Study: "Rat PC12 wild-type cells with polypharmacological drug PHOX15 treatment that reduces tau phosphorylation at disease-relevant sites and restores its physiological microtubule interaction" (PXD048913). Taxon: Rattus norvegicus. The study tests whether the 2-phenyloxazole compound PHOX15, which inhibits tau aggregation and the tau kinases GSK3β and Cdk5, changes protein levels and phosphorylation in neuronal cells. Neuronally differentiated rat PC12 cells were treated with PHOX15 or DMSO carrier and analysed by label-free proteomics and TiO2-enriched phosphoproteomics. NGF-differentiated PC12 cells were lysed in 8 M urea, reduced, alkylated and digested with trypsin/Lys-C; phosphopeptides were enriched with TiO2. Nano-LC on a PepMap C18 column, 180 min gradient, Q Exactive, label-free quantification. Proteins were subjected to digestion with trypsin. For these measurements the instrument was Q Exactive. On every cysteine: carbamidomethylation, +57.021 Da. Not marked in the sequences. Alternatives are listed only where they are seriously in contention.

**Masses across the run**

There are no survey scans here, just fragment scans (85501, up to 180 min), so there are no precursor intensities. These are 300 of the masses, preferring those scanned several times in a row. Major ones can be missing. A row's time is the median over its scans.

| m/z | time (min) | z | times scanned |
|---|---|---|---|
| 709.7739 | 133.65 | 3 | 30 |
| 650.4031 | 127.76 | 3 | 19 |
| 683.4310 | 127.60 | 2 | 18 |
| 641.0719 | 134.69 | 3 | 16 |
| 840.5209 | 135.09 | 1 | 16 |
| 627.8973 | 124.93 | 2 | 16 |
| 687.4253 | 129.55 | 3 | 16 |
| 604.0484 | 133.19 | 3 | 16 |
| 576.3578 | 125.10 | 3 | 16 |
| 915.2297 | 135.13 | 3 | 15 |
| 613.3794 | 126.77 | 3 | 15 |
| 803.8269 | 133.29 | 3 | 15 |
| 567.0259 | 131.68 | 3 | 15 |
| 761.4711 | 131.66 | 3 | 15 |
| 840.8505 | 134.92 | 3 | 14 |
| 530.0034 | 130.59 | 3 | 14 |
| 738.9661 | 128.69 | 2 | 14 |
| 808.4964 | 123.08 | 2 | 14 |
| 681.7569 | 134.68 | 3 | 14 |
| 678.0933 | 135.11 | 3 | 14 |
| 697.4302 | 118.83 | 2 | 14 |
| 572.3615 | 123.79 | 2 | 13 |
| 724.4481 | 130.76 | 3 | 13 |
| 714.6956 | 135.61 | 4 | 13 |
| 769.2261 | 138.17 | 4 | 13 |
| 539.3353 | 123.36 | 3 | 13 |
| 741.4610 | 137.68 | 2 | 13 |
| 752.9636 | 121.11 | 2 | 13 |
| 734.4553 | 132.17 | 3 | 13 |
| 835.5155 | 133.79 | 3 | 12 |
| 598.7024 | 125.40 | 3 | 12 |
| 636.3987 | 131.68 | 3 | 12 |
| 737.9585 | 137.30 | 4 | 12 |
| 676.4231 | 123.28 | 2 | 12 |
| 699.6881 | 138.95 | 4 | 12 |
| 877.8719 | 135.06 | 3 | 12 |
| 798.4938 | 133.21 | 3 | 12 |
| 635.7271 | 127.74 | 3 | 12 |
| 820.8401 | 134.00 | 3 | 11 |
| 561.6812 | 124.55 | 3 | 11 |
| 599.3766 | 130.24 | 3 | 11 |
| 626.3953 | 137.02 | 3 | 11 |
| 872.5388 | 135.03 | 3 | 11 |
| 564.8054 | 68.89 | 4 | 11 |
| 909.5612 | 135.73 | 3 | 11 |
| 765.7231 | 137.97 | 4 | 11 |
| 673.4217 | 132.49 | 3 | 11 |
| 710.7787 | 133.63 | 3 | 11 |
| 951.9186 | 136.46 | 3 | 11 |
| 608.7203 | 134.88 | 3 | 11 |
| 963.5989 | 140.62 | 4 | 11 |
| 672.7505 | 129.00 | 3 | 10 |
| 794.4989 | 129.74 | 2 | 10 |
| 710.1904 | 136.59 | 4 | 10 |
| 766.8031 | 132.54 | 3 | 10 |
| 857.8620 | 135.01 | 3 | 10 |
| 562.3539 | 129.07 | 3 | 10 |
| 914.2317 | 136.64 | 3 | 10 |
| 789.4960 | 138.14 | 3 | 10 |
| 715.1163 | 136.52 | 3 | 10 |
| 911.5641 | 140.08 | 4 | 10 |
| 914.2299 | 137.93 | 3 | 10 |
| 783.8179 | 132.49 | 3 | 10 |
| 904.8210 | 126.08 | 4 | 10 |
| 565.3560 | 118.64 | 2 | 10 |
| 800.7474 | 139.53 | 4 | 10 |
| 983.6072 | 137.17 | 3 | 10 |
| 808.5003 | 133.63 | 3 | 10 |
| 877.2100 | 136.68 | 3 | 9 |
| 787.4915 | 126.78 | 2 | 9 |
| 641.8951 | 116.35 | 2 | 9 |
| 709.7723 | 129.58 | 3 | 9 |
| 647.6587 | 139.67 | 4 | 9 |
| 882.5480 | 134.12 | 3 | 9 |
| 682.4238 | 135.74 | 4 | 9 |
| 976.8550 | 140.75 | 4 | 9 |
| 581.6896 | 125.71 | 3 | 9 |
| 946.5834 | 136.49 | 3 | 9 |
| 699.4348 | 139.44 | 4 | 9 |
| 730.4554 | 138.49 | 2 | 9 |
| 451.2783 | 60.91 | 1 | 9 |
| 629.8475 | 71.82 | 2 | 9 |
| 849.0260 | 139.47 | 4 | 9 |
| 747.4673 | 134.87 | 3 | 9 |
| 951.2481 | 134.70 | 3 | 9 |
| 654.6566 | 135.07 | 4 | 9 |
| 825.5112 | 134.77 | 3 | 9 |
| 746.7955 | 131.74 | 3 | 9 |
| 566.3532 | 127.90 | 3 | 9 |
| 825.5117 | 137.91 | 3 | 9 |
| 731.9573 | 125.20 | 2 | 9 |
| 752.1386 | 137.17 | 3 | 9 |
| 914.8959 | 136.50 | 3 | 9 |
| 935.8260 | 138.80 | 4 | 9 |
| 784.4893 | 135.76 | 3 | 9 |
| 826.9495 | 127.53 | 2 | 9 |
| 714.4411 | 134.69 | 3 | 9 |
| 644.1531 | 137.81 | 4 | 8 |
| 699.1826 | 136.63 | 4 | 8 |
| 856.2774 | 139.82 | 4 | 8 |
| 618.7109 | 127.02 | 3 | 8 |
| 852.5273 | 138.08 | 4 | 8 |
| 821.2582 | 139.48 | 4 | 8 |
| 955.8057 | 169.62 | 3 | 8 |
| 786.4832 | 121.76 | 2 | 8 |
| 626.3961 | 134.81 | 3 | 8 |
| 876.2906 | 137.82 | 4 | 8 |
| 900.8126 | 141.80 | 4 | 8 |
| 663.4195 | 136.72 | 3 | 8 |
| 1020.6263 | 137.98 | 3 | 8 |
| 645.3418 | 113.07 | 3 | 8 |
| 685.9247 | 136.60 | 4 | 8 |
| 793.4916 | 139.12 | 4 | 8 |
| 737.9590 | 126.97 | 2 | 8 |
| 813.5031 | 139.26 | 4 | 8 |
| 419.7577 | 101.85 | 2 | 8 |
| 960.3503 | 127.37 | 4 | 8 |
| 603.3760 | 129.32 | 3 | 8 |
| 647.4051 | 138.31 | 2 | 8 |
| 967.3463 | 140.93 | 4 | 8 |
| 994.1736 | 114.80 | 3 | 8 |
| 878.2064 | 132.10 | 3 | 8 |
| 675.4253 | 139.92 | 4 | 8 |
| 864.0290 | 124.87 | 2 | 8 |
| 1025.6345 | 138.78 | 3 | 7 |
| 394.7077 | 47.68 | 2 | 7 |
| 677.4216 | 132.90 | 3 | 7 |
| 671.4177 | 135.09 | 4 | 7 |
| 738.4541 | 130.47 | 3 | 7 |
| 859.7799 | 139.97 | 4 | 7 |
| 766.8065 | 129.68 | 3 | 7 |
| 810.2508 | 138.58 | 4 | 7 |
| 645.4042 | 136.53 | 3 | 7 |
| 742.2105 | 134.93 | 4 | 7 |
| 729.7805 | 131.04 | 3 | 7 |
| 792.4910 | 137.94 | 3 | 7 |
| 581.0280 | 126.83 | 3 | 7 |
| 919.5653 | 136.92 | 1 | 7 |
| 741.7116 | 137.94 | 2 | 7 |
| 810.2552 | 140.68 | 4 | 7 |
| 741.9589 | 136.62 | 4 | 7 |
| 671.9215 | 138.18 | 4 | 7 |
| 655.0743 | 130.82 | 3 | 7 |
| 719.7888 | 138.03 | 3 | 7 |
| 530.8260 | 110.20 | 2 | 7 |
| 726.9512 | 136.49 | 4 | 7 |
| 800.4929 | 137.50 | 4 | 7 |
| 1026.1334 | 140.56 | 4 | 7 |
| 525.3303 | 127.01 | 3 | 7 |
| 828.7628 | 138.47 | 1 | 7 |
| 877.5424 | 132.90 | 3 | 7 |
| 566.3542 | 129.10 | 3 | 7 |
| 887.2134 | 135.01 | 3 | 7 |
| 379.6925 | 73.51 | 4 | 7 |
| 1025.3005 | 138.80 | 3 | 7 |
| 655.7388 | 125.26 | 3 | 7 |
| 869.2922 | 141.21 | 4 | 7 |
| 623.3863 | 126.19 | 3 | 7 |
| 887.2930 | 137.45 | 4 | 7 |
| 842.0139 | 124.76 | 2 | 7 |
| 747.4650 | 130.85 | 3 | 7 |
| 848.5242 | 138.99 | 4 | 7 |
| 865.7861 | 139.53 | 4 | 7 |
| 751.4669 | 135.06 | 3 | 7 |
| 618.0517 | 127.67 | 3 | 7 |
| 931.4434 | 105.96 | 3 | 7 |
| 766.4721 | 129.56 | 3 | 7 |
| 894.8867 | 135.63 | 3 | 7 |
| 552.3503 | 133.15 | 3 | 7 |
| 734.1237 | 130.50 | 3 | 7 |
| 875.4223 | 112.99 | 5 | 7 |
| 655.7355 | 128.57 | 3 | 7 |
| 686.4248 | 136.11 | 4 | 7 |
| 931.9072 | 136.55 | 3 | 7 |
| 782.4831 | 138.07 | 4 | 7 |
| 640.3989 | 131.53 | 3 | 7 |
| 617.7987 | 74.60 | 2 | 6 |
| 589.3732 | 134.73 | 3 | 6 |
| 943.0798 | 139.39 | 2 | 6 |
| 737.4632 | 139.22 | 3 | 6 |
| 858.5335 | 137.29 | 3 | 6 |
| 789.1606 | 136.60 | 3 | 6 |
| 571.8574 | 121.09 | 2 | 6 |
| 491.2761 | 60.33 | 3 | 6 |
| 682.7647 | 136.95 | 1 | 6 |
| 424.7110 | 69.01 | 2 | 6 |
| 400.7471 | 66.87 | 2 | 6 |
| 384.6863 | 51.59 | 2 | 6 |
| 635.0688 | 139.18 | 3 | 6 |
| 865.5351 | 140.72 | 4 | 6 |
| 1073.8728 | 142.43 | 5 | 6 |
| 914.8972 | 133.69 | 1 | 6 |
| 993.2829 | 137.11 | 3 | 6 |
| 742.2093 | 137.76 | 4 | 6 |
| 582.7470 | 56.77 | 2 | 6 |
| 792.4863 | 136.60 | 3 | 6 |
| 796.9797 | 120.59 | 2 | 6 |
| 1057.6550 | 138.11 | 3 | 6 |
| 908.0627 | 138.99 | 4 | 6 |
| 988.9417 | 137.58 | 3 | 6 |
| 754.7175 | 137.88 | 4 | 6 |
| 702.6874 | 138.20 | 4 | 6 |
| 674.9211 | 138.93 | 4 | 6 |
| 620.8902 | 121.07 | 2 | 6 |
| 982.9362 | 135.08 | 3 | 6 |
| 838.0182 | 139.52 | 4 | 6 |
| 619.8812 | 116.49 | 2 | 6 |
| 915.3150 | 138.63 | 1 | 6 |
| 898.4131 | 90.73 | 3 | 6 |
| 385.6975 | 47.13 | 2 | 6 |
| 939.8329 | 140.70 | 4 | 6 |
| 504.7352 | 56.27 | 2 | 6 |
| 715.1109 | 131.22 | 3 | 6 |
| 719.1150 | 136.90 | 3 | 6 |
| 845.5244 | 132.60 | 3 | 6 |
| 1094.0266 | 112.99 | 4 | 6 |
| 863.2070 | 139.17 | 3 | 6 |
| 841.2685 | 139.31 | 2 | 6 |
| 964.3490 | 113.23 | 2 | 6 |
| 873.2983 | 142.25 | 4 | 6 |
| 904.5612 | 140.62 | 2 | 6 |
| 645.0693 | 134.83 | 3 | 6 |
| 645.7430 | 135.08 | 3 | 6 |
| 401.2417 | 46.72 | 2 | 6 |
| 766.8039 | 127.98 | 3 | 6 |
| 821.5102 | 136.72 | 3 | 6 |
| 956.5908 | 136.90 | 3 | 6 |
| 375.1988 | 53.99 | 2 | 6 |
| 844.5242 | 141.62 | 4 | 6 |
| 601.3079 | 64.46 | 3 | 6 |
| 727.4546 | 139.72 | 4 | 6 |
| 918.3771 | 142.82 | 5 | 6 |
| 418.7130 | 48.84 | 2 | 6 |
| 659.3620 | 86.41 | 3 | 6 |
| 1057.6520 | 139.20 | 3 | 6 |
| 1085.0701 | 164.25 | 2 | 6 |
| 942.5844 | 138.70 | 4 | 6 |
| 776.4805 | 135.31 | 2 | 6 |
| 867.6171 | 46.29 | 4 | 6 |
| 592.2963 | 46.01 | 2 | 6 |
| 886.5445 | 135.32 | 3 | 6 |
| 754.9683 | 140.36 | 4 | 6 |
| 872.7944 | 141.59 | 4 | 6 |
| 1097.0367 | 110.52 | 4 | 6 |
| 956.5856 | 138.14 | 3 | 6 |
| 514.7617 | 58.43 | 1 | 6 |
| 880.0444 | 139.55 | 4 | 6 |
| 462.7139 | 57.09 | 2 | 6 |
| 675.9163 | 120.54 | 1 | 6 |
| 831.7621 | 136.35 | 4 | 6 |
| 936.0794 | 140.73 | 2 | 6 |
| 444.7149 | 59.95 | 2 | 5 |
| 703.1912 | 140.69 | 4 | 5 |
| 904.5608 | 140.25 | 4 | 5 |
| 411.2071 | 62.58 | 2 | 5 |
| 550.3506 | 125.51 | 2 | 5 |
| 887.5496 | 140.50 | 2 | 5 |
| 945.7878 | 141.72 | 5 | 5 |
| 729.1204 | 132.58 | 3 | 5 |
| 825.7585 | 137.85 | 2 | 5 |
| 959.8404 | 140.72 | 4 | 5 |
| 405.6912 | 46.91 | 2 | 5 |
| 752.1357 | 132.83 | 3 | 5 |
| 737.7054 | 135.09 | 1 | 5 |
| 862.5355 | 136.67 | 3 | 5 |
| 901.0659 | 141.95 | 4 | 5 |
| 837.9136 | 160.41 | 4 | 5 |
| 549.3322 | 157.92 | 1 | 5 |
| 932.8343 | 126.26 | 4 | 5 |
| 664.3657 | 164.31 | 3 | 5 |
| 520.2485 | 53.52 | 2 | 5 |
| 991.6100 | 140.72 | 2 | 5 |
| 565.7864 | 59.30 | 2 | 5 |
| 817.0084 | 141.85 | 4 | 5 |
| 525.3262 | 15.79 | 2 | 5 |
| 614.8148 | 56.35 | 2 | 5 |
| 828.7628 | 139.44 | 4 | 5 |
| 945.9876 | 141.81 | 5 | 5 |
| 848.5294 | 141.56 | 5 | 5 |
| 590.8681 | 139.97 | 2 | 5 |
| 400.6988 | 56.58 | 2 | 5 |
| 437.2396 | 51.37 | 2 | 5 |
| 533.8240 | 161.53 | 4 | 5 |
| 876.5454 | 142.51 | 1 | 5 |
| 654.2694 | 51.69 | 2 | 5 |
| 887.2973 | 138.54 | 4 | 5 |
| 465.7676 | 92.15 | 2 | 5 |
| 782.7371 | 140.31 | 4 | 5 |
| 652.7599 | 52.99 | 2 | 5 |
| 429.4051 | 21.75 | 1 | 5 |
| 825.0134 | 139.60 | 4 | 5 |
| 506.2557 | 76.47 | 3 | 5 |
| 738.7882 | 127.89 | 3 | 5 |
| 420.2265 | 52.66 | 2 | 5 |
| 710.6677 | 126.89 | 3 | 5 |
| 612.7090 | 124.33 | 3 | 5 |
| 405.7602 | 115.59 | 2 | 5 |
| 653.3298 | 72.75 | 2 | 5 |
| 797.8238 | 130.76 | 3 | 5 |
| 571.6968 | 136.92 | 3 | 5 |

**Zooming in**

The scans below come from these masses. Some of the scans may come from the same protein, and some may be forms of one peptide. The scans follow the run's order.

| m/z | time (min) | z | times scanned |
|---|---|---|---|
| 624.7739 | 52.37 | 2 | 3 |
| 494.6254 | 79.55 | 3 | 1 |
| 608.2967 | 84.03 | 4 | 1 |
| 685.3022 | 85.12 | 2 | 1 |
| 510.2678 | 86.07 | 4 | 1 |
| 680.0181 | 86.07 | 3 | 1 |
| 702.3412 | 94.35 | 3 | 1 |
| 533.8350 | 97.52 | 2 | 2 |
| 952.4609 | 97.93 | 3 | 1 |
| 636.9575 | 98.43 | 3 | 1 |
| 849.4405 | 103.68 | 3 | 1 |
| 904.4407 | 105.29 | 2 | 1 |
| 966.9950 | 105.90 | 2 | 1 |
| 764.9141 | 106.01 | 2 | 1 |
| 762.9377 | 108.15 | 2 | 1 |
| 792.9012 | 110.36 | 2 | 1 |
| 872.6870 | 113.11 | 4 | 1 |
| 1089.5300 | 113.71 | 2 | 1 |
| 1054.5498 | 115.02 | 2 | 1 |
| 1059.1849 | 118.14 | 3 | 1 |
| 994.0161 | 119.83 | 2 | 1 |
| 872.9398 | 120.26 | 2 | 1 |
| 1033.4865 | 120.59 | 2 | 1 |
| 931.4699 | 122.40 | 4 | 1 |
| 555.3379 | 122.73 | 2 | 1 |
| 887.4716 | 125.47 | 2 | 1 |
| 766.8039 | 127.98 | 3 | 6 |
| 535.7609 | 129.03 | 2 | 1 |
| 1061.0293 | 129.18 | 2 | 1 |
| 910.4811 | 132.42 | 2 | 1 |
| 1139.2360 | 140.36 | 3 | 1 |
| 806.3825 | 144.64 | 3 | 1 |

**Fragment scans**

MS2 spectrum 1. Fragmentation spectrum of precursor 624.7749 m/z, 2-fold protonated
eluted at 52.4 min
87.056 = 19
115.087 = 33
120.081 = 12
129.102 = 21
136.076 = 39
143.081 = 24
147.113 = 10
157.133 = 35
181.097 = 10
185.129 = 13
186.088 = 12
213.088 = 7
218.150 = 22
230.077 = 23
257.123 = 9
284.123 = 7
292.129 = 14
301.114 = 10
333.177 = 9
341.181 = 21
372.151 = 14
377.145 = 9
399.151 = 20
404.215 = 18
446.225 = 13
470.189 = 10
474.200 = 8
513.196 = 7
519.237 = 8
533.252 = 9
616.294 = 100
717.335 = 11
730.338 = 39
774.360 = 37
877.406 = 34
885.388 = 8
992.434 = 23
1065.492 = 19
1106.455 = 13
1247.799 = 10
First choice: AANDFNPDADAK (probable)
Protein: Annexin A6 (Anxa6, P48037)
Marked peaks: 87.056 Imm-N; 115.087 a2; 120.081 Imm-F; 129.102 y1-H2O; 143.081 b2; 147.113 y1; 186.088 internal AN; 213.088 internal PD; 218.150 y2; 230.077 internal ND; 257.123 b3; 284.123 internal PDA; 301.114 internal AND; 333.177 y3; 372.151 b4; 377.145 internal NDF; 399.151 internal PDAD; 404.215 y4; 470.189 internal PDADA; 474.200 internal DFNP; 519.237 y5; 616.294 y6; 730.338 y7; 877.406 y8; 992.434 y9

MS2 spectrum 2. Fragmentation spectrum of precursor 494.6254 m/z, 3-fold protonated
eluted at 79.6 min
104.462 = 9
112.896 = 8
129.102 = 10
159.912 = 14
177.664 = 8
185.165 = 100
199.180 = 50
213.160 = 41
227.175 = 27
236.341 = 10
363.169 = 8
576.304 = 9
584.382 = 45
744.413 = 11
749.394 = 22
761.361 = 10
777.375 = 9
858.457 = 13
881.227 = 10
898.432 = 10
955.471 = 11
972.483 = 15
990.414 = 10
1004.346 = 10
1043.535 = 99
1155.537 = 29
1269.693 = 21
First choice: LVILANNCPALRK (probable)
Protein: Large ribosomal subunit protein eL30 (Rpl30, P62890)
Marked peaks: 129.102 y1-H2O; 185.165 a2; 199.180 internal IL-CO; 213.160 b2; 227.175 internal IL; 584.382 y5; 744.413 y6; 858.457 y7; 955.471 y8-NH3; 972.483 y8; 1043.535 y9; 1269.693 y11

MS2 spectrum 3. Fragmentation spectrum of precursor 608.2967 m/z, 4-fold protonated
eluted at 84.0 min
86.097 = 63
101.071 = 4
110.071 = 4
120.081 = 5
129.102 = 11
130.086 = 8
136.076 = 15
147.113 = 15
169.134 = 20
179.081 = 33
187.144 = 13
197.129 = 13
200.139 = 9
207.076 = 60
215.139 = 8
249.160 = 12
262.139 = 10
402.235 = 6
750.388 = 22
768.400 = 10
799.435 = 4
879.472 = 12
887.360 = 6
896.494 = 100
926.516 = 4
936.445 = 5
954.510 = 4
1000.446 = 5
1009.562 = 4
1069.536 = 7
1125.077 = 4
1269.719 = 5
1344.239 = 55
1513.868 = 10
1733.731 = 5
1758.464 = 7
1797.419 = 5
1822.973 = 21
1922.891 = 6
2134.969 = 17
First choice: VPVPDERFDFLCQCHKPASK (probable)
Protein: Obg-like ATPase 1 (Ola1, A0JPJ7)
Marked peaks: 86.097 Imm-L/I; 101.071 Imm-Q; 110.071 Imm-H; 120.081 Imm-F; 129.102 y1-H2O; 130.086 y1-NH3; 147.113 y1; 169.134 a2; 197.129 b2; 402.235 y4; 1922.891 y15; 2134.969 y17

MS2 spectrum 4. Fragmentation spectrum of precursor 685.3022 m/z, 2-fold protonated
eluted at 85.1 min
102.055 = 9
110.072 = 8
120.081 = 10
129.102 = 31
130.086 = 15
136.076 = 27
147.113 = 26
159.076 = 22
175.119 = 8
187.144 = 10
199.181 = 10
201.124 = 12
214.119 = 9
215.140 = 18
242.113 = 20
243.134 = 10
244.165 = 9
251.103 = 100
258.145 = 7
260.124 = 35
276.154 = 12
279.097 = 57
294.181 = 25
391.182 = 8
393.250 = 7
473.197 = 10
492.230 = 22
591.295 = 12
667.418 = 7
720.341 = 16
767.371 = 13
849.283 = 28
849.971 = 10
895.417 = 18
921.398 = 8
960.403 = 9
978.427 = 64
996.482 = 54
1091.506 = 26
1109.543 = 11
First choice: DYIEEEVTDEK (confident)
Protein: Rab3 GTPase-activating protein catalytic subunit (rCG_46526, A6IBW4)
Marked peaks: 102.055 Imm-E; 129.102 y1-H2O; 130.086 y1-NH3; 136.076 Imm-Y; 147.113 y1; 201.124 internal VT; 215.140 internal IE-CO; 243.134 internal IE; 251.103 a2; 258.145 y2-H2O; 276.154 y2; 279.097 b2; 391.182 y3; 492.230 y4; 591.295 y5; 720.341 y6; 978.427 y8; 1091.506 y9
Apparently also in the isolation window: TGTLTQNEMVFK, 2+, precursor 684.84. Ions: 159.076 b2; 260.124 b3; 294.181 y2; 393.250 y3; 767.371 y6; 996.482 y8

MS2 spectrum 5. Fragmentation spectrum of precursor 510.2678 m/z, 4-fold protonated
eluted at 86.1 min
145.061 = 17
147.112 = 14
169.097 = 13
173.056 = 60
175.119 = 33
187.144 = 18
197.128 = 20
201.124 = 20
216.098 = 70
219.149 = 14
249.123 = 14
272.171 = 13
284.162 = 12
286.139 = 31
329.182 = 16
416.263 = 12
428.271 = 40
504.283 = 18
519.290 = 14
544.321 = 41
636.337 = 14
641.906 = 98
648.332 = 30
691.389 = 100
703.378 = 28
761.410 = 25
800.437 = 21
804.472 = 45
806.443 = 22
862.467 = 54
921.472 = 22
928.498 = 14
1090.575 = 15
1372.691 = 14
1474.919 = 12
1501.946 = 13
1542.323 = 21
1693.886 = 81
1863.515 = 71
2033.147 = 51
First choice: FVKEPAFEDITLESERK (probable)
Protein: Pre-mRNA processing factor 40 homolog A (Prpf40a, A0ABK0LZG3)
Marked peaks: 147.112 y1; 219.149 a2; 504.283 b4; 519.290 y4; 648.332 y5; 761.410 y6; 862.467 y7; 1090.575 y9
Apparently also in the isolation window: TNIFQIQR, 2+, precursor 510.28. Ions: 175.119 y1; 216.098 b2; 329.182 b3; 416.263 y3; 544.321 y4; 691.389 y5; 804.472 y6

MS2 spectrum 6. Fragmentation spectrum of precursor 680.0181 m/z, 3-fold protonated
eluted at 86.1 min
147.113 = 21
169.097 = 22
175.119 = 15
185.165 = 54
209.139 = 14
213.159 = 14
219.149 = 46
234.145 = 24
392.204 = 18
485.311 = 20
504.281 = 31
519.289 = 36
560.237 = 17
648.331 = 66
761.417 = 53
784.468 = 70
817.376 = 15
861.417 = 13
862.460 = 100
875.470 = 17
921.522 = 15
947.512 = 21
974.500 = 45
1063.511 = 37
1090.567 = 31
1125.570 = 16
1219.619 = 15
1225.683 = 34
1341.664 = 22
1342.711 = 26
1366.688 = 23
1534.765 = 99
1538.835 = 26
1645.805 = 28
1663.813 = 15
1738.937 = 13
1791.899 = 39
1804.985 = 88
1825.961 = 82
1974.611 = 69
The same neutral mass as scan 5, in a different charge state and at about the same time. Recurring here: scan 5's b4, y1, y4, y5, y6, y7 and y9.
First choice: FVKEPAFEDITLESERK (confident)
Protein: Pre-mRNA processing factor 40 homolog A (Prpf40a, A0ABK0LZG3)
Marked peaks: 147.113 y1; 169.097 internal PA; 219.149 a2; 504.281 b4; 519.289 y4; 560.237 internal PAFED; 648.331 y5; 761.417 y6; 862.460 y7; 1063.511 b9; 1090.567 y9; 1219.619 y10; 1366.688 y11; 1534.765 y13; 1645.805 y14-H2O; 1663.813 y14; 1791.899 y15

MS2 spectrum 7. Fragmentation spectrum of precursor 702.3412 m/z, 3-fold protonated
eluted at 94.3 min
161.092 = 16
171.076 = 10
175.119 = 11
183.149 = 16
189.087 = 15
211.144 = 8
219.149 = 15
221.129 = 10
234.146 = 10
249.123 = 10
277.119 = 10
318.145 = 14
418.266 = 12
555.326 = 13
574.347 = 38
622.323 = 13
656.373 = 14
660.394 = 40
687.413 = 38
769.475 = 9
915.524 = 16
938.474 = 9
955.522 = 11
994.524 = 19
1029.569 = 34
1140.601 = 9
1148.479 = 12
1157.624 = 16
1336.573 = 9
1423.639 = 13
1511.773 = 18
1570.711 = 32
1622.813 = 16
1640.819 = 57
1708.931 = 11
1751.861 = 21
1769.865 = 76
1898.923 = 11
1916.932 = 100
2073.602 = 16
First choice: STFEEEGRDVADITHALSK (confident)
Protein: Rab3 GTPase-activating protein catalytic subunit (rCG_46526, A6IBW4)
Marked peaks: 161.092 a2; 171.076 b2-H2O; 189.087 b2; 221.129 internal TF-CO; 234.146 y2; 249.123 internal TF; 277.119 internal FE; 318.145 b3-H2O; 418.266 y4; 555.326 y5; 656.373 y6; 955.522 y9; 1336.573 b12; 1511.773 y14; 1622.813 y15-H2O; 1640.819 y15; 1751.861 y16-H2O; 1769.865 y16; 1898.923 y17-H2O; 1916.932 y17
Apparently also in the isolation window: VFQNEVLGTLQR, 2+, precursor 702.39. Ions: 175.119 y1; 687.413 y6; 915.524 y8; 1029.569 y9; 1157.624 y10

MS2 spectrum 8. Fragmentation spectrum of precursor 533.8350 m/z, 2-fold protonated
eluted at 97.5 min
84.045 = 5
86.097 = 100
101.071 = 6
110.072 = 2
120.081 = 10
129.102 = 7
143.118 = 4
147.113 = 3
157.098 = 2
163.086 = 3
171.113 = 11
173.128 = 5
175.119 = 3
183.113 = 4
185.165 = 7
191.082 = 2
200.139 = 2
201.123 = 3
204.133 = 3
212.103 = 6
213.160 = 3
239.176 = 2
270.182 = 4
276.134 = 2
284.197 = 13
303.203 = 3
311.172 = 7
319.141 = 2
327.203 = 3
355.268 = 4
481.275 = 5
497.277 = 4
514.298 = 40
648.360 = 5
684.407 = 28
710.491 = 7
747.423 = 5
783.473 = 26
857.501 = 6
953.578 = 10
First choice: IGIVGLPNVGK (confident)
Protein: Obg-like ATPase 1 (Ola1, A0JPJ7)
Marked peaks: 86.097 Imm-L/I; 129.102 y1-H2O; 143.118 a2; 147.113 y1; 157.098 internal VG; 171.113 b2; 185.165 internal IV-CO; 204.133 y2; 212.103 internal PN; 213.160 internal IV; 270.182 internal GIV; 284.197 b3; 303.203 y3; 311.172 internal PNV; 327.203 internal GIVG; 497.277 y5-NH3; 514.298 y5; 684.407 y7; 783.473 y8; 953.578 y10

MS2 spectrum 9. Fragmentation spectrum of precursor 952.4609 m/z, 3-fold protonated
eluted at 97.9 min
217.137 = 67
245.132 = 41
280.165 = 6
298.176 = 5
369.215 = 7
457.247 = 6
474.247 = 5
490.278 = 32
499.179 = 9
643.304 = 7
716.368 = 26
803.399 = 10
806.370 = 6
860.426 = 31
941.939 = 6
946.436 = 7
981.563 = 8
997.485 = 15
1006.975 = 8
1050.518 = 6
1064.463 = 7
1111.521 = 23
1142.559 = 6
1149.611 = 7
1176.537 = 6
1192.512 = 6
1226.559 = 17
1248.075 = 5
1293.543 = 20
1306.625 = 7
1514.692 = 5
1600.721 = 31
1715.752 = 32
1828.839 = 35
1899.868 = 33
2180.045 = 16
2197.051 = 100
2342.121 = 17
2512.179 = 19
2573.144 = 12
First choice: MIVGNGSPSLALDSSTVDNHGSPEPAFR (confident)
Protein: Glycerol-3-phosphate acyltransferase 3 (Gpat3, Q4V8J4)
Marked peaks: 217.137 a2; 245.132 b2; 280.165 internal PSL-H2O; 298.176 internal PSL; 369.215 internal PSLA; 490.278 y4; 716.368 y6; 803.399 y7; 860.426 y8; 941.939 y18-NH3^2+; 997.485 y9; 1006.975 y19^2+; 1050.518 y20^2+; 1111.521 y10; 1142.559 y22^2+; 1226.559 y11; 1248.075 y25-NH3^2+; 1600.721 y15; 1715.752 y16; 1828.839 y17; 1899.868 y18; 2180.045 y21-NH3; 2197.051 y21; 2512.179 y25

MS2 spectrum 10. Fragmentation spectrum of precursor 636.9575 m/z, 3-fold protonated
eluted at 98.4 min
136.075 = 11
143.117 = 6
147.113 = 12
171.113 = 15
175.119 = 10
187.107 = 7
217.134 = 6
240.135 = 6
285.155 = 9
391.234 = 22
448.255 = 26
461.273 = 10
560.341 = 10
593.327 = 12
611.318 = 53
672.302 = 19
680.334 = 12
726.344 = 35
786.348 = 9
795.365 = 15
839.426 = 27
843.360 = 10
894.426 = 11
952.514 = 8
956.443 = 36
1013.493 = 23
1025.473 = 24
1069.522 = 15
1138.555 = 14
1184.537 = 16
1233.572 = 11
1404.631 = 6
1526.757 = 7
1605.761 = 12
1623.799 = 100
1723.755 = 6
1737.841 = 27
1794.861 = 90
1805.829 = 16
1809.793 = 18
First choice: VSDNMSHLMVDFTQER (probable)
Protein: Fibronectin type III and SPRY domain-containing protein 1 (Fsd1, A0A9K3Y875)
Marked peaks: 175.119 y1; 187.107 b2; 680.334 y5; 795.365 y6; 894.426 y7; 1025.473 y8; 1138.555 y9; 1809.793 y15
Apparently also in the isolation window: LGNPSRSEDILDYGPFK, 3+, precursor 636.65. Ions: 147.113 y1; 171.113 b2; 285.155 b3; 391.234 y3; 448.255 y4; 611.318 y5; 726.344 y6; 839.426 y7; 952.514 y8; 956.443 b9; 1069.522 b10; 1526.757 y13; 1623.799 y14; 1737.841 y15; 1794.861 y16

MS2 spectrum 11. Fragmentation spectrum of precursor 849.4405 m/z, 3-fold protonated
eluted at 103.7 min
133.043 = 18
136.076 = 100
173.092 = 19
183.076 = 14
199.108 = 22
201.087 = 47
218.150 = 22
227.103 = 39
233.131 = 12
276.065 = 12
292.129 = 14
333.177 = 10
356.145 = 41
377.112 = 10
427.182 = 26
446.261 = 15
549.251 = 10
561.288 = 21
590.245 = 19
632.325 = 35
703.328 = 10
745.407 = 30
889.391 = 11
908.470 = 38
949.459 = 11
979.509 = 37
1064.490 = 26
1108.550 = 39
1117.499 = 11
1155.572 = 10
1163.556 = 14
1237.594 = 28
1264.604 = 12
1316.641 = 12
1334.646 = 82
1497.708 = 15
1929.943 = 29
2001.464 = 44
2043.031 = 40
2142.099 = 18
First choice: YGALVICQTPEQITNLEEVGRR (possible)
Protein: Elongation factor Ts, mitochondrial (Tsfm, Q9QYU2), if the peptide is right
Marked peaks: 133.043 Imm-C(cam); 136.076 Imm-Y; 292.129 b3; 1929.943 y16; 2043.031 y17; 2142.099 y18
Apparently also in the isolation window: SACDTVDTWLDDTAK, 2+, precursor 849.37. Ions: 218.150 y2; 549.251 y5; 949.459 y8; 1064.490 y9; 1163.556 y10; 1264.604 y11

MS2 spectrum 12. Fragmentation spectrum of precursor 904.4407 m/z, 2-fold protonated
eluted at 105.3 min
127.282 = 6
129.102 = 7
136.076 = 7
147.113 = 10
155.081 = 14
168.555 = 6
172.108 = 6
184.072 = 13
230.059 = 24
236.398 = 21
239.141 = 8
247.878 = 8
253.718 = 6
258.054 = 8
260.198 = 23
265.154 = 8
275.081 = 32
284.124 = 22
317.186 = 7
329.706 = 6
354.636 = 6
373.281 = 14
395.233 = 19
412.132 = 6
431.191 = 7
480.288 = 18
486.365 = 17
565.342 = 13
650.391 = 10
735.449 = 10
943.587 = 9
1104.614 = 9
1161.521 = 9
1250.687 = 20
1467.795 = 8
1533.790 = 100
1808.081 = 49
First choice: CNPGEFCQETVLLIK (confident)
Protein: Testis-expressed protein 101 (Tex101, Q924B5)
Marked peaks: 129.102 y1-H2O; 147.113 y1; 155.081 internal PG; 258.054 b2-NH3; 260.198 y2; 275.081 b2; 284.124 internal PGE; 373.281 y3; 412.132 b4-NH3; 431.191 internal PGEF; 486.365 y4; 943.587 y8; 1250.687 y10; 1533.790 y13

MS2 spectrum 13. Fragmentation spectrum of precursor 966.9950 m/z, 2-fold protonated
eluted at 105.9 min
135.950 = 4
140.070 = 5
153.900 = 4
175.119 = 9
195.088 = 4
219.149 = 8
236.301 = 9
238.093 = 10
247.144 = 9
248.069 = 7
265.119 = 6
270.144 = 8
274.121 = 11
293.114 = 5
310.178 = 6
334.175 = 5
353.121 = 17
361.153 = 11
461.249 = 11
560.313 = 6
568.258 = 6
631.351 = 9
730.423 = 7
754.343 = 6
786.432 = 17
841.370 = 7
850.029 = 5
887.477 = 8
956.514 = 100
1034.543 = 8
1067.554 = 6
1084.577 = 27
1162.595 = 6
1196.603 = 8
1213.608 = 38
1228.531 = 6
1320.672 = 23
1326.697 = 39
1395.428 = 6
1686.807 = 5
First choice: FVSCLLEQPEVAVTGAGR (confident)
Protein: Rab3 GTPase-activating protein catalytic subunit (rCG_46526, A6IBW4)
Marked peaks: 175.119 y1; 219.149 a2; 247.144 b2; 248.069 internal SC; 274.121 internal CL; 334.175 b3; 361.153 internal SCL; 461.249 y5; 560.313 y6; 631.351 y7; 730.423 y8; 956.514 y10; 1067.554 y11-NH3; 1084.577 y11; 1196.603 y12-NH3; 1213.608 y12; 1326.697 y13

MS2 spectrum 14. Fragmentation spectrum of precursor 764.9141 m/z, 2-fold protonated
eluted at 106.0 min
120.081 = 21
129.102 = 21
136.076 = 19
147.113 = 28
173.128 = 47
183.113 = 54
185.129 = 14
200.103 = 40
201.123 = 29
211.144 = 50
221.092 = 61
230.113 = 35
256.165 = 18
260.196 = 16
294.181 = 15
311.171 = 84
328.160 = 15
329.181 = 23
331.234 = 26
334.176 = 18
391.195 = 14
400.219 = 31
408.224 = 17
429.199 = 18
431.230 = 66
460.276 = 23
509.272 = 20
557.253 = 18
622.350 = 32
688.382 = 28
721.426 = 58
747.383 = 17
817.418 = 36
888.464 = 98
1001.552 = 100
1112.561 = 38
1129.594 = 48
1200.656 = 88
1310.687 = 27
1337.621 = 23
First choice: VTQAQLAEDIEALK (confident)
Protein: Transmembrane and coiled-coil domain family 3 (Tmcc3, A0ABK0LNJ4)
Marked peaks: 129.102 y1-H2O; 147.113 y1; 173.128 a2; 183.113 b2-H2O; 185.129 internal LA; 200.103 internal QA; 201.123 b2; 230.113 internal TQ; 260.196 y2; 311.171 b3-H2O; 328.160 internal QAQ; 329.181 b3; 331.234 y3; 400.219 b4; 429.199 internal LAED; 460.276 y4; 688.382 y6; 817.418 y7; 888.464 y8; 1001.552 y9; 1129.594 y10; 1200.656 y11; 1310.687 y12-H2O

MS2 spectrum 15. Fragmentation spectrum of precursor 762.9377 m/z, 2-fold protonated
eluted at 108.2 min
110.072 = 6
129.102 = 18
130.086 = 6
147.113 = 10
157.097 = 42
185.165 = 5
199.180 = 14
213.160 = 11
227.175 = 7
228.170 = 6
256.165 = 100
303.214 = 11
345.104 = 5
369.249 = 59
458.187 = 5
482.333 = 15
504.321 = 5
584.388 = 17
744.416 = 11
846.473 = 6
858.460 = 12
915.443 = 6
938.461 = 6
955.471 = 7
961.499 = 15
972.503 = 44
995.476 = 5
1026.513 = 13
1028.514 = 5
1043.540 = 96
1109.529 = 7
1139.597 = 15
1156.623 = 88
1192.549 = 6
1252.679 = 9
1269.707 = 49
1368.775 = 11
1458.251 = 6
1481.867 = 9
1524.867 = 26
Relative to scan 2, this peptide measures about 43.01 Da heavier. Recurring here: that scan's y5, y6, y7, y8, y9 and y11. Shifted by that mass: that scan's b2 to 256.165.
First choice: (carb)-LVILANNCPALRK (probable)
Protein: Large ribosomal subunit protein eL30 (Rpl30, P62890)
Marked peaks: 129.102 a1; 130.086 y1-NH3; 147.113 y1; 157.097 b1; 185.165 internal VI-CO; 199.180 internal IL-CO; 213.160 internal VI; 227.175 internal IL; 228.170 a2; 256.165 b2; 303.214 y2; 369.249 b3; 482.333 b4; 584.388 y5; 744.416 y6; 858.460 y7; 955.471 y8-NH3; 972.503 y8; 1026.513 y9-NH3; 1043.540 y9; 1139.597 y10-NH3; 1156.623 y10; 1252.679 y11-NH3; 1269.707 y11; 1368.775 y12; 1524.867 precursor

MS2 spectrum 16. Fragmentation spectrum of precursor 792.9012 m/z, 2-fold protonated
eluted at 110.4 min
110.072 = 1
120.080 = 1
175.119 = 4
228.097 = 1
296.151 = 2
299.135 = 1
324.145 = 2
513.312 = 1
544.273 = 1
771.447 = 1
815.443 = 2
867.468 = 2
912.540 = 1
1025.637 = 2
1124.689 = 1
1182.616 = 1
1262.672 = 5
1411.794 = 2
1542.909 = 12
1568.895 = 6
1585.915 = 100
First choice: SDSIDTVSVPYVFR (possible)
Protein: DNA-directed RNA polymerase I subunit RPA2 (Polr1b, O54888), if the peptide is right
Marked peaks: 120.080 Imm-F; 175.119 y1; 867.468 y7; 1182.616 y10

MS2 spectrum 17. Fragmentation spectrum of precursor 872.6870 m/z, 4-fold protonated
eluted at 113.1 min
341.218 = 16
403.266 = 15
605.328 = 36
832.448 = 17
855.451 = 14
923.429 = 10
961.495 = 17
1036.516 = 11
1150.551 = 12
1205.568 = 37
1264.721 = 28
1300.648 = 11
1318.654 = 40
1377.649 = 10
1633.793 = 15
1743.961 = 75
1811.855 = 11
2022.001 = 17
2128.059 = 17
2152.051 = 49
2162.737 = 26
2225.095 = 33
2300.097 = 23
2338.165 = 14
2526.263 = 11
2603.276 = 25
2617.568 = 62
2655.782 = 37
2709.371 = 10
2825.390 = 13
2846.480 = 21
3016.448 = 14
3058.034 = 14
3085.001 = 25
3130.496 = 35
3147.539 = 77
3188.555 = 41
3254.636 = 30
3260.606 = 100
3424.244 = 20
First choice: NLIDEGHAATQLVNQLHDSIIEDENLSDKQK (probable)
Protein: Replication factor C subunit 4 (Rfc4, F7FPS8)
Marked peaks: 341.218 b3; 403.266 y3; 605.328 y5; 832.448 y7; 961.495 y8; 1150.551 b11; 1205.568 y10; 1300.648 y11-H2O; 1318.654 y11; 1633.793 y14; 2225.095 y19; 2338.165 y20; 2709.371 y24; 3130.496 y28-NH3; 3147.539 y28; 3260.606 y29

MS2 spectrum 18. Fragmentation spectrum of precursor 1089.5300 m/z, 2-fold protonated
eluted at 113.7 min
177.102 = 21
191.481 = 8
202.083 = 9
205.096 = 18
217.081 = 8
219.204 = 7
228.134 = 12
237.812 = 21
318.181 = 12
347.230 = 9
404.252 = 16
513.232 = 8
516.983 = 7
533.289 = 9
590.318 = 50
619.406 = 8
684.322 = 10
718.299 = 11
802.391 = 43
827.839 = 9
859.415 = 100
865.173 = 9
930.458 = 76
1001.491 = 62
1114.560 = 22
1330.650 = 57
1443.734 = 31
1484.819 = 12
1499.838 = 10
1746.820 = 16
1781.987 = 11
First choice: GFLNSSELSELAAGPDGEGSLK (confident)
Protein: Elongation factor Ts, mitochondrial (Tsfm, Q9QYU2)
Marked peaks: 177.102 a2; 202.083 internal NS; 205.096 b2; 217.081 internal SE; 228.134 internal LN; 318.181 b3; 347.230 y3; 404.252 y4; 533.289 y5; 590.318 y6; 718.299 b7-NH3; 802.391 y8; 859.415 y9; 930.458 y10; 1001.491 y11; 1114.560 y12; 1330.650 y14; 1443.734 y15; 1746.820 y18

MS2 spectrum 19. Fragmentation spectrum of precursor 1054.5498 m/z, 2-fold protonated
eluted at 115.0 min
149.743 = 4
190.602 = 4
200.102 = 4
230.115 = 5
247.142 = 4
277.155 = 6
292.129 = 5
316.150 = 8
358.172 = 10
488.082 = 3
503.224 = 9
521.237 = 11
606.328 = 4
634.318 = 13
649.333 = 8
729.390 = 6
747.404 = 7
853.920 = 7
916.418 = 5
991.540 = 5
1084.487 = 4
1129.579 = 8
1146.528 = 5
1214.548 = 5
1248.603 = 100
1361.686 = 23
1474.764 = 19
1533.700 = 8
First choice: TGAQYILLPCASALCGVSVK (probable)
Protein: Protein FAM234A (Fam234a, Q5M7W6)
Marked peaks: 200.102 internal AQ; 230.115 b3; 277.155 internal YI; 292.129 internal QY; 358.172 b4; 503.224 b5-H2O; 521.237 b5; 606.328 a6; 634.318 b6; 649.333 y6; 729.390 b7-H2O; 747.404 b7; 991.540 y10; 1248.603 y12; 1361.686 y13; 1474.764 y14

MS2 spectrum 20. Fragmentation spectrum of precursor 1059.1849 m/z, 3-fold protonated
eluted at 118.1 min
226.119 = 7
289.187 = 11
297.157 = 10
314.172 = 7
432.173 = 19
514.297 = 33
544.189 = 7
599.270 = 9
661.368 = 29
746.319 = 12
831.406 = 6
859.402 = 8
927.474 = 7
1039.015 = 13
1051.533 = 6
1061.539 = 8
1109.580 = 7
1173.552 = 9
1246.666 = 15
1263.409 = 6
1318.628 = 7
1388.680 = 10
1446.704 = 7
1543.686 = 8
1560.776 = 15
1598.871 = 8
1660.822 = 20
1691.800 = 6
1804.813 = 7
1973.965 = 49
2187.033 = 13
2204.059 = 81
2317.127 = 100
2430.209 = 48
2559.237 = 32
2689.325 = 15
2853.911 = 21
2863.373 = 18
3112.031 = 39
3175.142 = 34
First choice: ALESSEELLETANQTLQAADREDFPQAAK (probable)
Protein: Fibronectin type III and SPRY domain-containing protein 1 (Fsd1, A0A9K3Y875)
Marked peaks: 226.119 internal PQ; 289.187 y3; 297.157 internal PQA; 314.172 b3; 514.297 y5; 599.270 b6-H2O; 661.368 y6; 746.319 b7; 831.406 a8; 859.402 b8; 1061.539 y9; 1318.628 y12; 1446.704 y13; 1660.822 y15; 1973.965 y18; 2187.033 y20-NH3; 2204.059 y20; 2317.127 y21; 2430.209 y22; 2559.237 y23

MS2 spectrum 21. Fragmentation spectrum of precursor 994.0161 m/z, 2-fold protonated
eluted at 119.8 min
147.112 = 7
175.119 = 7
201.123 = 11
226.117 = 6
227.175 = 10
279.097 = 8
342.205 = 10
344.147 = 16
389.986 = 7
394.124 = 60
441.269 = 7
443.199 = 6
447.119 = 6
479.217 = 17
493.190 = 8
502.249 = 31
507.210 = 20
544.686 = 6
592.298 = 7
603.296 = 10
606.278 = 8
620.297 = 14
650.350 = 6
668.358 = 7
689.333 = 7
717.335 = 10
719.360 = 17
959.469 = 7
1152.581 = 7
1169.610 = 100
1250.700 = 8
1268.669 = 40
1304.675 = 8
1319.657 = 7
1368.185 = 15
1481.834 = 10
First choice: YDDILVVPIIENTPEEK (confident)
Protein: Methylthioribulose-1-phosphate dehydratase (Apip, D3ZUI1)
Marked peaks: 147.112 y1; 227.175 internal IL; 279.097 b2; 344.147 internal DDI; 394.124 b3; 441.269 internal DILV; 502.249 y4; 507.210 b4; 592.298 a5; 603.296 y5; 620.297 b5; 668.358 internal PIIENT; 717.335 y6; 719.360 b6; 959.469 y8; 1152.581 y10-NH3; 1169.610 y10; 1268.669 y11

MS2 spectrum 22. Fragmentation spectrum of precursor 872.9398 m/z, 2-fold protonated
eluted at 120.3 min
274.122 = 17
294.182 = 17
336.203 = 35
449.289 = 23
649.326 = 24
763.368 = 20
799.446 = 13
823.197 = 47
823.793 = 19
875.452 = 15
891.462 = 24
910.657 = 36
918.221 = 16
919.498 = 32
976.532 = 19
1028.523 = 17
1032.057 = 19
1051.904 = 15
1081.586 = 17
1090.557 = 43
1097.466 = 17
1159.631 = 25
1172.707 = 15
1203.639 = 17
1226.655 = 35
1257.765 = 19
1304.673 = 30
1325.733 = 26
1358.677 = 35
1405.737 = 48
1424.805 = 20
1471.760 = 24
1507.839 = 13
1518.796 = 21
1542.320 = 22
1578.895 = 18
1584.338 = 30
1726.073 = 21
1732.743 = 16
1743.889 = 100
First choice: LCLPEAWSSAPSLWK (possible)
Protein: Kelch repeat and BTB domain containing 4 (Kbtbd4, A0A0G2K102), if the peptide is right
Marked peaks: 274.122 b2; 875.452 y8; 1358.677 y12; 1471.760 y13
Apparently also in the isolation window: VVHLLNDQHLGVVTAATSLITTLAQKNPEEFK, 4+, precursor 872.48. Ions: 294.182 y2; 336.203 b3; 449.289 b4; 891.462 y7; 919.498 b8; 1090.557 y9; 1203.639 y10; 1325.733 b12; 1405.737 y12; 1424.805 b13

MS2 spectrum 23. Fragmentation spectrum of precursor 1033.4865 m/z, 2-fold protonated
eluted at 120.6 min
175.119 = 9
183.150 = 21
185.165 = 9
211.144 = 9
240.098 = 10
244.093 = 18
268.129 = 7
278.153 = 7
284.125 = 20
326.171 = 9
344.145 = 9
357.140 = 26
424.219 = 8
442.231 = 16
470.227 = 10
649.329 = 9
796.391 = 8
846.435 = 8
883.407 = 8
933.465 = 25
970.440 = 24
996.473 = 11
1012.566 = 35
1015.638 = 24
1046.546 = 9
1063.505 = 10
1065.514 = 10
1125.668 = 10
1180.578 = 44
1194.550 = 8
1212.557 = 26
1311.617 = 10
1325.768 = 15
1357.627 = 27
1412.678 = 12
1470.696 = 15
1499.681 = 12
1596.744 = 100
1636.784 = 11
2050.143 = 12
First choice: DSGPLPSTVSEAEFEEIMK (confident)
Protein: Cleavage and polyadenylation specificity factor subunit 7 (Cpsf7, Q5XI29)
Marked peaks: 278.153 y2; 357.140 b4; 442.231 a5; 470.227 b5; 649.329 y5; 796.391 y6; 996.473 y8; 1194.550 y10-H2O; 1212.557 y10; 1311.617 y11; 1412.678 y12; 1499.681 y13; 1596.744 y14

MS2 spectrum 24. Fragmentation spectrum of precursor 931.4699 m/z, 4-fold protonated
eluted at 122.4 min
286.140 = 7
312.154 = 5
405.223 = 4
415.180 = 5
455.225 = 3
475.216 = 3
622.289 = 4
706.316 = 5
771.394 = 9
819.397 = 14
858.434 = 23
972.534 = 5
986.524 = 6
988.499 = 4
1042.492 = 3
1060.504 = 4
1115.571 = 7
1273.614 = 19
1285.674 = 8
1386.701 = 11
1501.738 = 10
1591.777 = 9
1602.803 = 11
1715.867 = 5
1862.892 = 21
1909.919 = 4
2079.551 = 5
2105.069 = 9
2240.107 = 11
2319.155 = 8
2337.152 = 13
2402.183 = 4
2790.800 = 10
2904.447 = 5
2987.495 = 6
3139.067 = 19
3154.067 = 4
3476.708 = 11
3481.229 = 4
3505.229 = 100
First choice: DGIEPGHIPGSVNIPFTEFLTSEGLEKSPEEIQR (probable)
Protein: 3-mercaptopyruvate sulfurtransferase (Mpst, P97532)
Marked peaks: 286.140 b3; 405.223 internal PGHI; 415.180 b4; 455.225 internal PGSVN; 475.216 internal PFTE; 622.289 internal PFTEF; 706.316 b7; 771.394 y6; 819.397 b8; 858.434 y7; 986.524 y8; 1042.492 b11-H2O; 1060.504 b11; 1115.571 y9; 1273.614 b13; 1285.674 y11; 1386.701 b14; 1501.738 y13; 1602.803 y14; 1715.867 y15; 2240.107 y19; 2319.155 y20-H2O; 2337.152 y20; 2904.447 y26

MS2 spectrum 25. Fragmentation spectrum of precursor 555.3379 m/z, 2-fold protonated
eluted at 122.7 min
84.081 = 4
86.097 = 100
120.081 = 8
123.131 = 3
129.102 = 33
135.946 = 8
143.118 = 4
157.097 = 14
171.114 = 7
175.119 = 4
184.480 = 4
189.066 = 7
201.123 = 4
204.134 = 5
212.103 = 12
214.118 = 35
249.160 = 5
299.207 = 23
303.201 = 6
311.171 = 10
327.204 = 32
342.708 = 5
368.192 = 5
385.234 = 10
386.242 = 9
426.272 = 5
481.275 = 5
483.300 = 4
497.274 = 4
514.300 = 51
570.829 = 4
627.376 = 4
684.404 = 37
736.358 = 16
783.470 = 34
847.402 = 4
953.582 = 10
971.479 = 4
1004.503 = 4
Against scan 8, the neutral mass is about 43.01 Da heavier. Shared peaks include that scan's y2, y3, y5, y7, y8 and y10. Shifted by that mass: that scan's b2 to 214.118, b3 to 327.204.
First choice: (carb)-IGIVGLPNVGK (probable)
Protein: Obg-like ATPase 1 (Ola1, A0JPJ7)
Marked peaks: 84.081 Imm-K-NH3; 86.097 Imm-L/I; 129.102 a1; 143.118 internal GI-CO; 157.097 b1; 171.114 internal GI; 204.134 y2; 212.103 internal PN; 214.118 b2; 299.207 a3; 303.201 y3; 311.171 internal PNV; 327.204 b3; 342.708 y7^2+; 368.192 internal PNVG; 426.272 b4; 483.300 b5; 497.274 y5-NH3; 514.300 y5; 627.376 y6; 684.404 y7; 783.470 y8; 953.582 y10

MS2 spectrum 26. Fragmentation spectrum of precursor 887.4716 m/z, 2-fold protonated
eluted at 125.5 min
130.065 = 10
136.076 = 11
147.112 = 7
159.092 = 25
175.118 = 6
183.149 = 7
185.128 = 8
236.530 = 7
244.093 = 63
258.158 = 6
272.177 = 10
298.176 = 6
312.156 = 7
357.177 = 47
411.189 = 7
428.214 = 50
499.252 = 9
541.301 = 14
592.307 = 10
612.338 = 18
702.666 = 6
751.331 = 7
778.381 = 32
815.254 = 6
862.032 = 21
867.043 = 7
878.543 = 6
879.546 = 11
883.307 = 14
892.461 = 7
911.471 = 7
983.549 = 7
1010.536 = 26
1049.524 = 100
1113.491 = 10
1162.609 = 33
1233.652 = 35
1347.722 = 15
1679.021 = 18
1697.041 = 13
First choice: DQLALAIGTLGENMSLK (confident)
Protein: Elongation factor Ts, mitochondrial (Tsfm, Q9QYU2)
Marked peaks: 147.112 y1; 185.128 internal LA; 244.093 b2; 357.177 b3; 411.189 b4-NH3; 428.214 b4; 541.301 b5; 592.307 y5; 612.338 b6; 778.381 y7; 1049.524 y10; 1162.609 y11; 1233.652 y12

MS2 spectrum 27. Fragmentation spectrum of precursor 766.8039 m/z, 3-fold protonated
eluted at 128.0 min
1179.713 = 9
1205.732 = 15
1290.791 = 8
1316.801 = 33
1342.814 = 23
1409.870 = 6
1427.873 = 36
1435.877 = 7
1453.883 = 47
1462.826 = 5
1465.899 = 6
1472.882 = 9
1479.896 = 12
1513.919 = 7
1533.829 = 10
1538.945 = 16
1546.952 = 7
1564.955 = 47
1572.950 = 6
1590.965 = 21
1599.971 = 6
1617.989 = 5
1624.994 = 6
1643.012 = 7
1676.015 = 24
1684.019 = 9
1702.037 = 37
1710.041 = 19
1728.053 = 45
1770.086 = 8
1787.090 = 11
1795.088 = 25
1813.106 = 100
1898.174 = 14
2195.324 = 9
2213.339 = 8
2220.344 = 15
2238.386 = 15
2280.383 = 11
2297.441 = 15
First choice: none found

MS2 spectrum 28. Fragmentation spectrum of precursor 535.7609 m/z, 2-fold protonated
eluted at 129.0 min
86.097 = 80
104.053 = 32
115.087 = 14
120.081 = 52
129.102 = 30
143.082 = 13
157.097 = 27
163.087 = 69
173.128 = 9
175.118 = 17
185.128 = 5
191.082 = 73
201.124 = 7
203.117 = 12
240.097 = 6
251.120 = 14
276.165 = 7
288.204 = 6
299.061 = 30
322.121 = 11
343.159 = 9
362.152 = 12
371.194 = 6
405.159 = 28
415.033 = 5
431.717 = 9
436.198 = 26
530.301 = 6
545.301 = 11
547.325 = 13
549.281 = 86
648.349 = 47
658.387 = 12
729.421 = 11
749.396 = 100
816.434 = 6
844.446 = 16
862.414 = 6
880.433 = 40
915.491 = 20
First choice: (carb)-FMTVLCTR (probable)
Protein: Annexin A6 (Anxa6, P48037)
Marked peaks: 86.097 Imm-L/I; 104.053 Imm-M; 120.081 Imm-F; 163.087 a1; 173.128 internal TV-CO; 175.118 y1; 191.082 b1; 201.124 internal TV; 276.165 y2; 322.121 b2; 405.159 b3-H2O; 431.717 y7-H2O^2+; 436.198 y3; 549.281 y4; 648.349 y5; 749.396 y6; 862.414 y7-H2O; 880.433 y7

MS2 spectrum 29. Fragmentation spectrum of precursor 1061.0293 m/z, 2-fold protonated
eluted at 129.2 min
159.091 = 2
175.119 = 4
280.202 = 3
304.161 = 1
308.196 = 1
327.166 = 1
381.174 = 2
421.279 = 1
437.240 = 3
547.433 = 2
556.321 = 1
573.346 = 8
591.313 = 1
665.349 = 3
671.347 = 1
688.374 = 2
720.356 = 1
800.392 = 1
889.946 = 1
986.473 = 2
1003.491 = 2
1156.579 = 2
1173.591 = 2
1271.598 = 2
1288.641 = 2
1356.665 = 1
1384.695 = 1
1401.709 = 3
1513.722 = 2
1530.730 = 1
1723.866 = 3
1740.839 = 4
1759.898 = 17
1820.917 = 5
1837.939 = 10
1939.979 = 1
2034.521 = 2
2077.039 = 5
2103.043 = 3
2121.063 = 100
First choice: (pyro)-QATPPIELDAVWEDIRER (confident)
Protein: Pre-mRNA processing factor 40 homolog A (Prpf40a, A0ABK0LZG3)
Marked peaks: 159.091 Imm-W; 175.119 y1; 304.161 y2; 308.196 internal PPI; 381.174 b4; 437.240 internal PPIE; 556.321 y4-NH3; 573.346 y4; 591.313 b6; 665.349 internal PPIELD; 671.347 y5-NH3; 688.374 y5; 720.356 b7; 800.392 y6-NH3; 986.473 y7-NH3; 1003.491 y7; 1156.579 y9-NH3; 1173.591 y9; 1271.598 y10-NH3; 1288.641 y10; 1384.695 y11-NH3; 1401.709 y11; 1513.722 y12-NH3; 1723.866 y14-NH3; 1820.917 y15-NH3; 1837.939 y15; 2121.063 precursor

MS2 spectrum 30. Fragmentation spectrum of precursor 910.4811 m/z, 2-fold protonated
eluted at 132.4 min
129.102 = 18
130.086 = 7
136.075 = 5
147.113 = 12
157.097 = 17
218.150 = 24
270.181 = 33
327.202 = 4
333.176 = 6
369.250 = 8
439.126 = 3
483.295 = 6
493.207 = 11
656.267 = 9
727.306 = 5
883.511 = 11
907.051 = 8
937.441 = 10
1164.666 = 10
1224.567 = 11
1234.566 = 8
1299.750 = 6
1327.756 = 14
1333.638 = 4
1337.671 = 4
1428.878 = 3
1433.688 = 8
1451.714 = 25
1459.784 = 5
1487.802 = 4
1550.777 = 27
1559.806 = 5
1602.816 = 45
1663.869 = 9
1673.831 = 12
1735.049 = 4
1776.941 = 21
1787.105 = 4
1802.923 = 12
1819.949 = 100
First choice: (carb)-LIVNLMRPLAYCDAK (probable)
Protein: Annexin A6 (Anxa6, P48037)
Marked peaks: 129.102 a1; 130.086 y1-NH3; 136.075 Imm-Y; 147.113 y1; 157.097 b1; 218.150 y2; 270.181 b2; 327.202 internal IVN; 333.176 y3; 369.250 b3; 439.126 internal YCD; 483.295 b4; 493.207 y4; 656.267 y5; 727.306 y6; 883.511 b7; 937.441 y8; 1327.756 b11; 1337.671 y11; 1433.688 y12-H2O; 1451.714 y12; 1459.784 a12; 1487.802 b12; 1550.777 y13; 1602.816 b13; 1663.869 y14; 1673.831 b14; 1819.949 precursor

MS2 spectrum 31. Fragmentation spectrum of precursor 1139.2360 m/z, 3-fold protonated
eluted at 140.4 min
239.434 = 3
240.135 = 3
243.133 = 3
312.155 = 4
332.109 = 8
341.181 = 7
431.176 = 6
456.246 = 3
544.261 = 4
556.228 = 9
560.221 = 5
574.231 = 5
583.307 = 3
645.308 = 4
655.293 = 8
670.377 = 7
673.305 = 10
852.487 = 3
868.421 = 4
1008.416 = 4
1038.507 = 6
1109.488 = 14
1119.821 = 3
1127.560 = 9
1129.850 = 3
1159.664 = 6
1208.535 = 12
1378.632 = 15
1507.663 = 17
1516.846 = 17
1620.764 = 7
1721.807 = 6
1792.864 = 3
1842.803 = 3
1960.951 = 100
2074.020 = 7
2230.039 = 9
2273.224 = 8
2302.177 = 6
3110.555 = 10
First choice: EISEDVITDIAGVIPAATIEGIVTACHSGSFDK (probable)
Protein: Replication factor C subunit 4 (Rfc4, F7FPS8)
Marked peaks: 240.135 internal PAA; 243.133 b2; 312.155 b3-H2O; 332.109 internal SED; 341.181 internal PAAT; 431.176 internal SEDV; 556.228 b5-H2O; 574.231 b5; 583.307 internal PAATIE; 645.308 a6; 655.293 b6-H2O; 673.305 b6; 1008.416 y9; 1109.488 y10; 1208.535 y11; 1378.632 y13; 1507.663 y14; 1620.764 y15; 1721.807 y16; 1792.864 y17; 1960.951 y19; 2074.020 y20

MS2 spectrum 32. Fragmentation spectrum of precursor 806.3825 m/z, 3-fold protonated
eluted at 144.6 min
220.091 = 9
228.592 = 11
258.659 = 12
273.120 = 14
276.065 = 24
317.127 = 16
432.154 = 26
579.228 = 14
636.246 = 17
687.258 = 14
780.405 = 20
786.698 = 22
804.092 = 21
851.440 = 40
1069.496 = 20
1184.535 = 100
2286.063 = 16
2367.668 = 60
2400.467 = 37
First choice: (carb)-LCDFGVSGQLIDSMANSFVGTR (possible)
Protein: Dual specificity mitogen-activated protein kinase kinase 1 (Map2k1, Q01986) (or a close relative), if the peptide is right
Marked peaks: 273.120 internal SGQ; 276.065 internal CD; 317.127 b2; 432.154 b3; 579.228 b4; 636.246 b5; 780.405 y7; 851.440 y8; 1069.496 y10; 1184.535 y11

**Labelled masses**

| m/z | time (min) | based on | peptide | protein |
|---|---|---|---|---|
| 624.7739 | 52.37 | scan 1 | AANDFNPDADAK | Anxa6 |
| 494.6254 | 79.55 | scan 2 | LVILANNCPALRK | Rpl30 |
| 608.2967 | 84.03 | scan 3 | VPVPDERFDFLCQCHKPASK | Ola1 |
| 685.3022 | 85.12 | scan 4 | DYIEEEVTDEK | Rab3 GTPase-activating protein catalytic subunit (A6IBW4) |
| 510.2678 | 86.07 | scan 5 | FVKEPAFEDITLESERK | Prpf40a |
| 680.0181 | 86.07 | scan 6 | FVKEPAFEDITLESERK | Prpf40a |
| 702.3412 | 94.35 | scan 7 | STFEEEGRDVADITHALSK | Rab3 GTPase-activating protein catalytic subunit (A6IBW4) |
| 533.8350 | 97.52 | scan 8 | IGIVGLPNVGK | Ola1 |
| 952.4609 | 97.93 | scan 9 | MIVGNGSPSLALDSSTVDNHGSPEPAFR | Gpat3 |
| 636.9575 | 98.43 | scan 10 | VSDNMSHLMVDFTQER | Fsd1 |
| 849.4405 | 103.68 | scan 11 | YGALVICQTPEQITNLEEVGRR (uncertain) | Tsfm, if the peptide is right |
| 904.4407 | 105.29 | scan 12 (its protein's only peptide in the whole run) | CNPGEFCQETVLLIK | Tex101 (rests on one peptide) |
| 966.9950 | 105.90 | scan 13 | FVSCLLEQPEVAVTGAGR | Rab3 GTPase-activating protein catalytic subunit (A6IBW4) |
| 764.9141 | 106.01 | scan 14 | VTQAQLAEDIEALK | Tmcc3 |
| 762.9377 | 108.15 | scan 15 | (carb)-LVILANNCPALRK | Rpl30 |
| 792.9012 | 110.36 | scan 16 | SDSIDTVSVPYVFR (uncertain) | Polr1b, if the peptide is right |
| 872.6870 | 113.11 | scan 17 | NLIDEGHAATQLVNQLHDSIIEDENLSDKQK | Rfc4 |
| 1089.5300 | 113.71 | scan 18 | GFLNSSELSELAAGPDGEGSLK | Tsfm |
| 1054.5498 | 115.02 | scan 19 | TGAQYILLPCASALCGVSVK | Fam234a |
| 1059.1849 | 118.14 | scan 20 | ALESSEELLETANQTLQAADREDFPQAAK | Fsd1 |
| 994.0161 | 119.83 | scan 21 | YDDILVVPIIENTPEEK | Apip |
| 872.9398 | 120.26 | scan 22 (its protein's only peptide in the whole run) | LCLPEAWSSAPSLWK (uncertain) | Kbtbd4, if the peptide is right (rests on one peptide) |
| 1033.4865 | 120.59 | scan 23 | DSGPLPSTVSEAEFEEIMK | Cpsf7 |
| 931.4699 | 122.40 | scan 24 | DGIEPGHIPGSVNIPFTEFLTSEGLEKSPEEIQR | Mpst |
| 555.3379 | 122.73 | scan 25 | (carb)-IGIVGLPNVGK | Ola1 |
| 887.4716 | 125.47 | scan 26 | DQLALAIGTLGENMSLK | Tsfm |
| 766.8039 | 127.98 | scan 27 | unassigned | - |
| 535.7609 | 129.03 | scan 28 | (carb)-FMTVLCTR | Anxa6 |
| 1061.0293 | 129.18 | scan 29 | (pyro)-QATPPIELDAVWEDIRER | Prpf40a |
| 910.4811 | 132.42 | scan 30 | (carb)-LIVNLMRPLAYCDAK | Anxa6 |
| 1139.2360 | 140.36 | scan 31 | EISEDVITDIAGVIPAATIEGIVTACHSGSFDK | Rfc4 |
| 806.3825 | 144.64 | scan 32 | (carb)-LCDFGVSGQLIDSMANSFVGTR (only a guess) | Map2k1 (or a close relative), if the peptide is right |

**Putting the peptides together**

- Scans 1, 28 and 30: 3 peptides of Annexin A6 (Anxa6, P48037). These scans cover residues 85-99, 359-370 and 547-554 of its 673 residues.
- Scans 3, 8 and 25: 2 peptides of Obg-like ATPase 1 (Ola1, A0JPJ7). These scans cover residues 25-35 and 64-83 of its 396 residues.
- Scans 4, 7 and 13: 3 peptides of Rab3 GTPase-activating protein catalytic subunit (rCG_46526, A6IBW4). These scans cover residues 173-191, 531-541 and 695-712 of its 806 residues.
- Scans 5, 6 and 29: 2 peptides of Pre-mRNA processing factor 40 homolog A (Prpf40a, A0ABK0LZG3). These scans cover residues 767-801 of its 968 residues.
- Scans 10 and 20: 2 peptides of Fibronectin type III and SPRY domain-containing protein 1 (Fsd1, A0A9K3Y875). These scans cover residues 90-118 and 138-153 of its 496 residues.
- Scans 17 and 31: 2 peptides of Replication factor C subunit 4 (Rfc4, F7FPS8). These scans cover residues 256-288 and 295-325 of its 364 residues.
- Scans 18 and 26: 2 peptides of Elongation factor Ts, mitochondrial (Tsfm, Q9QYU2). These scans cover residues 161-199 of its 324 residues. Scan 11 may belong here too.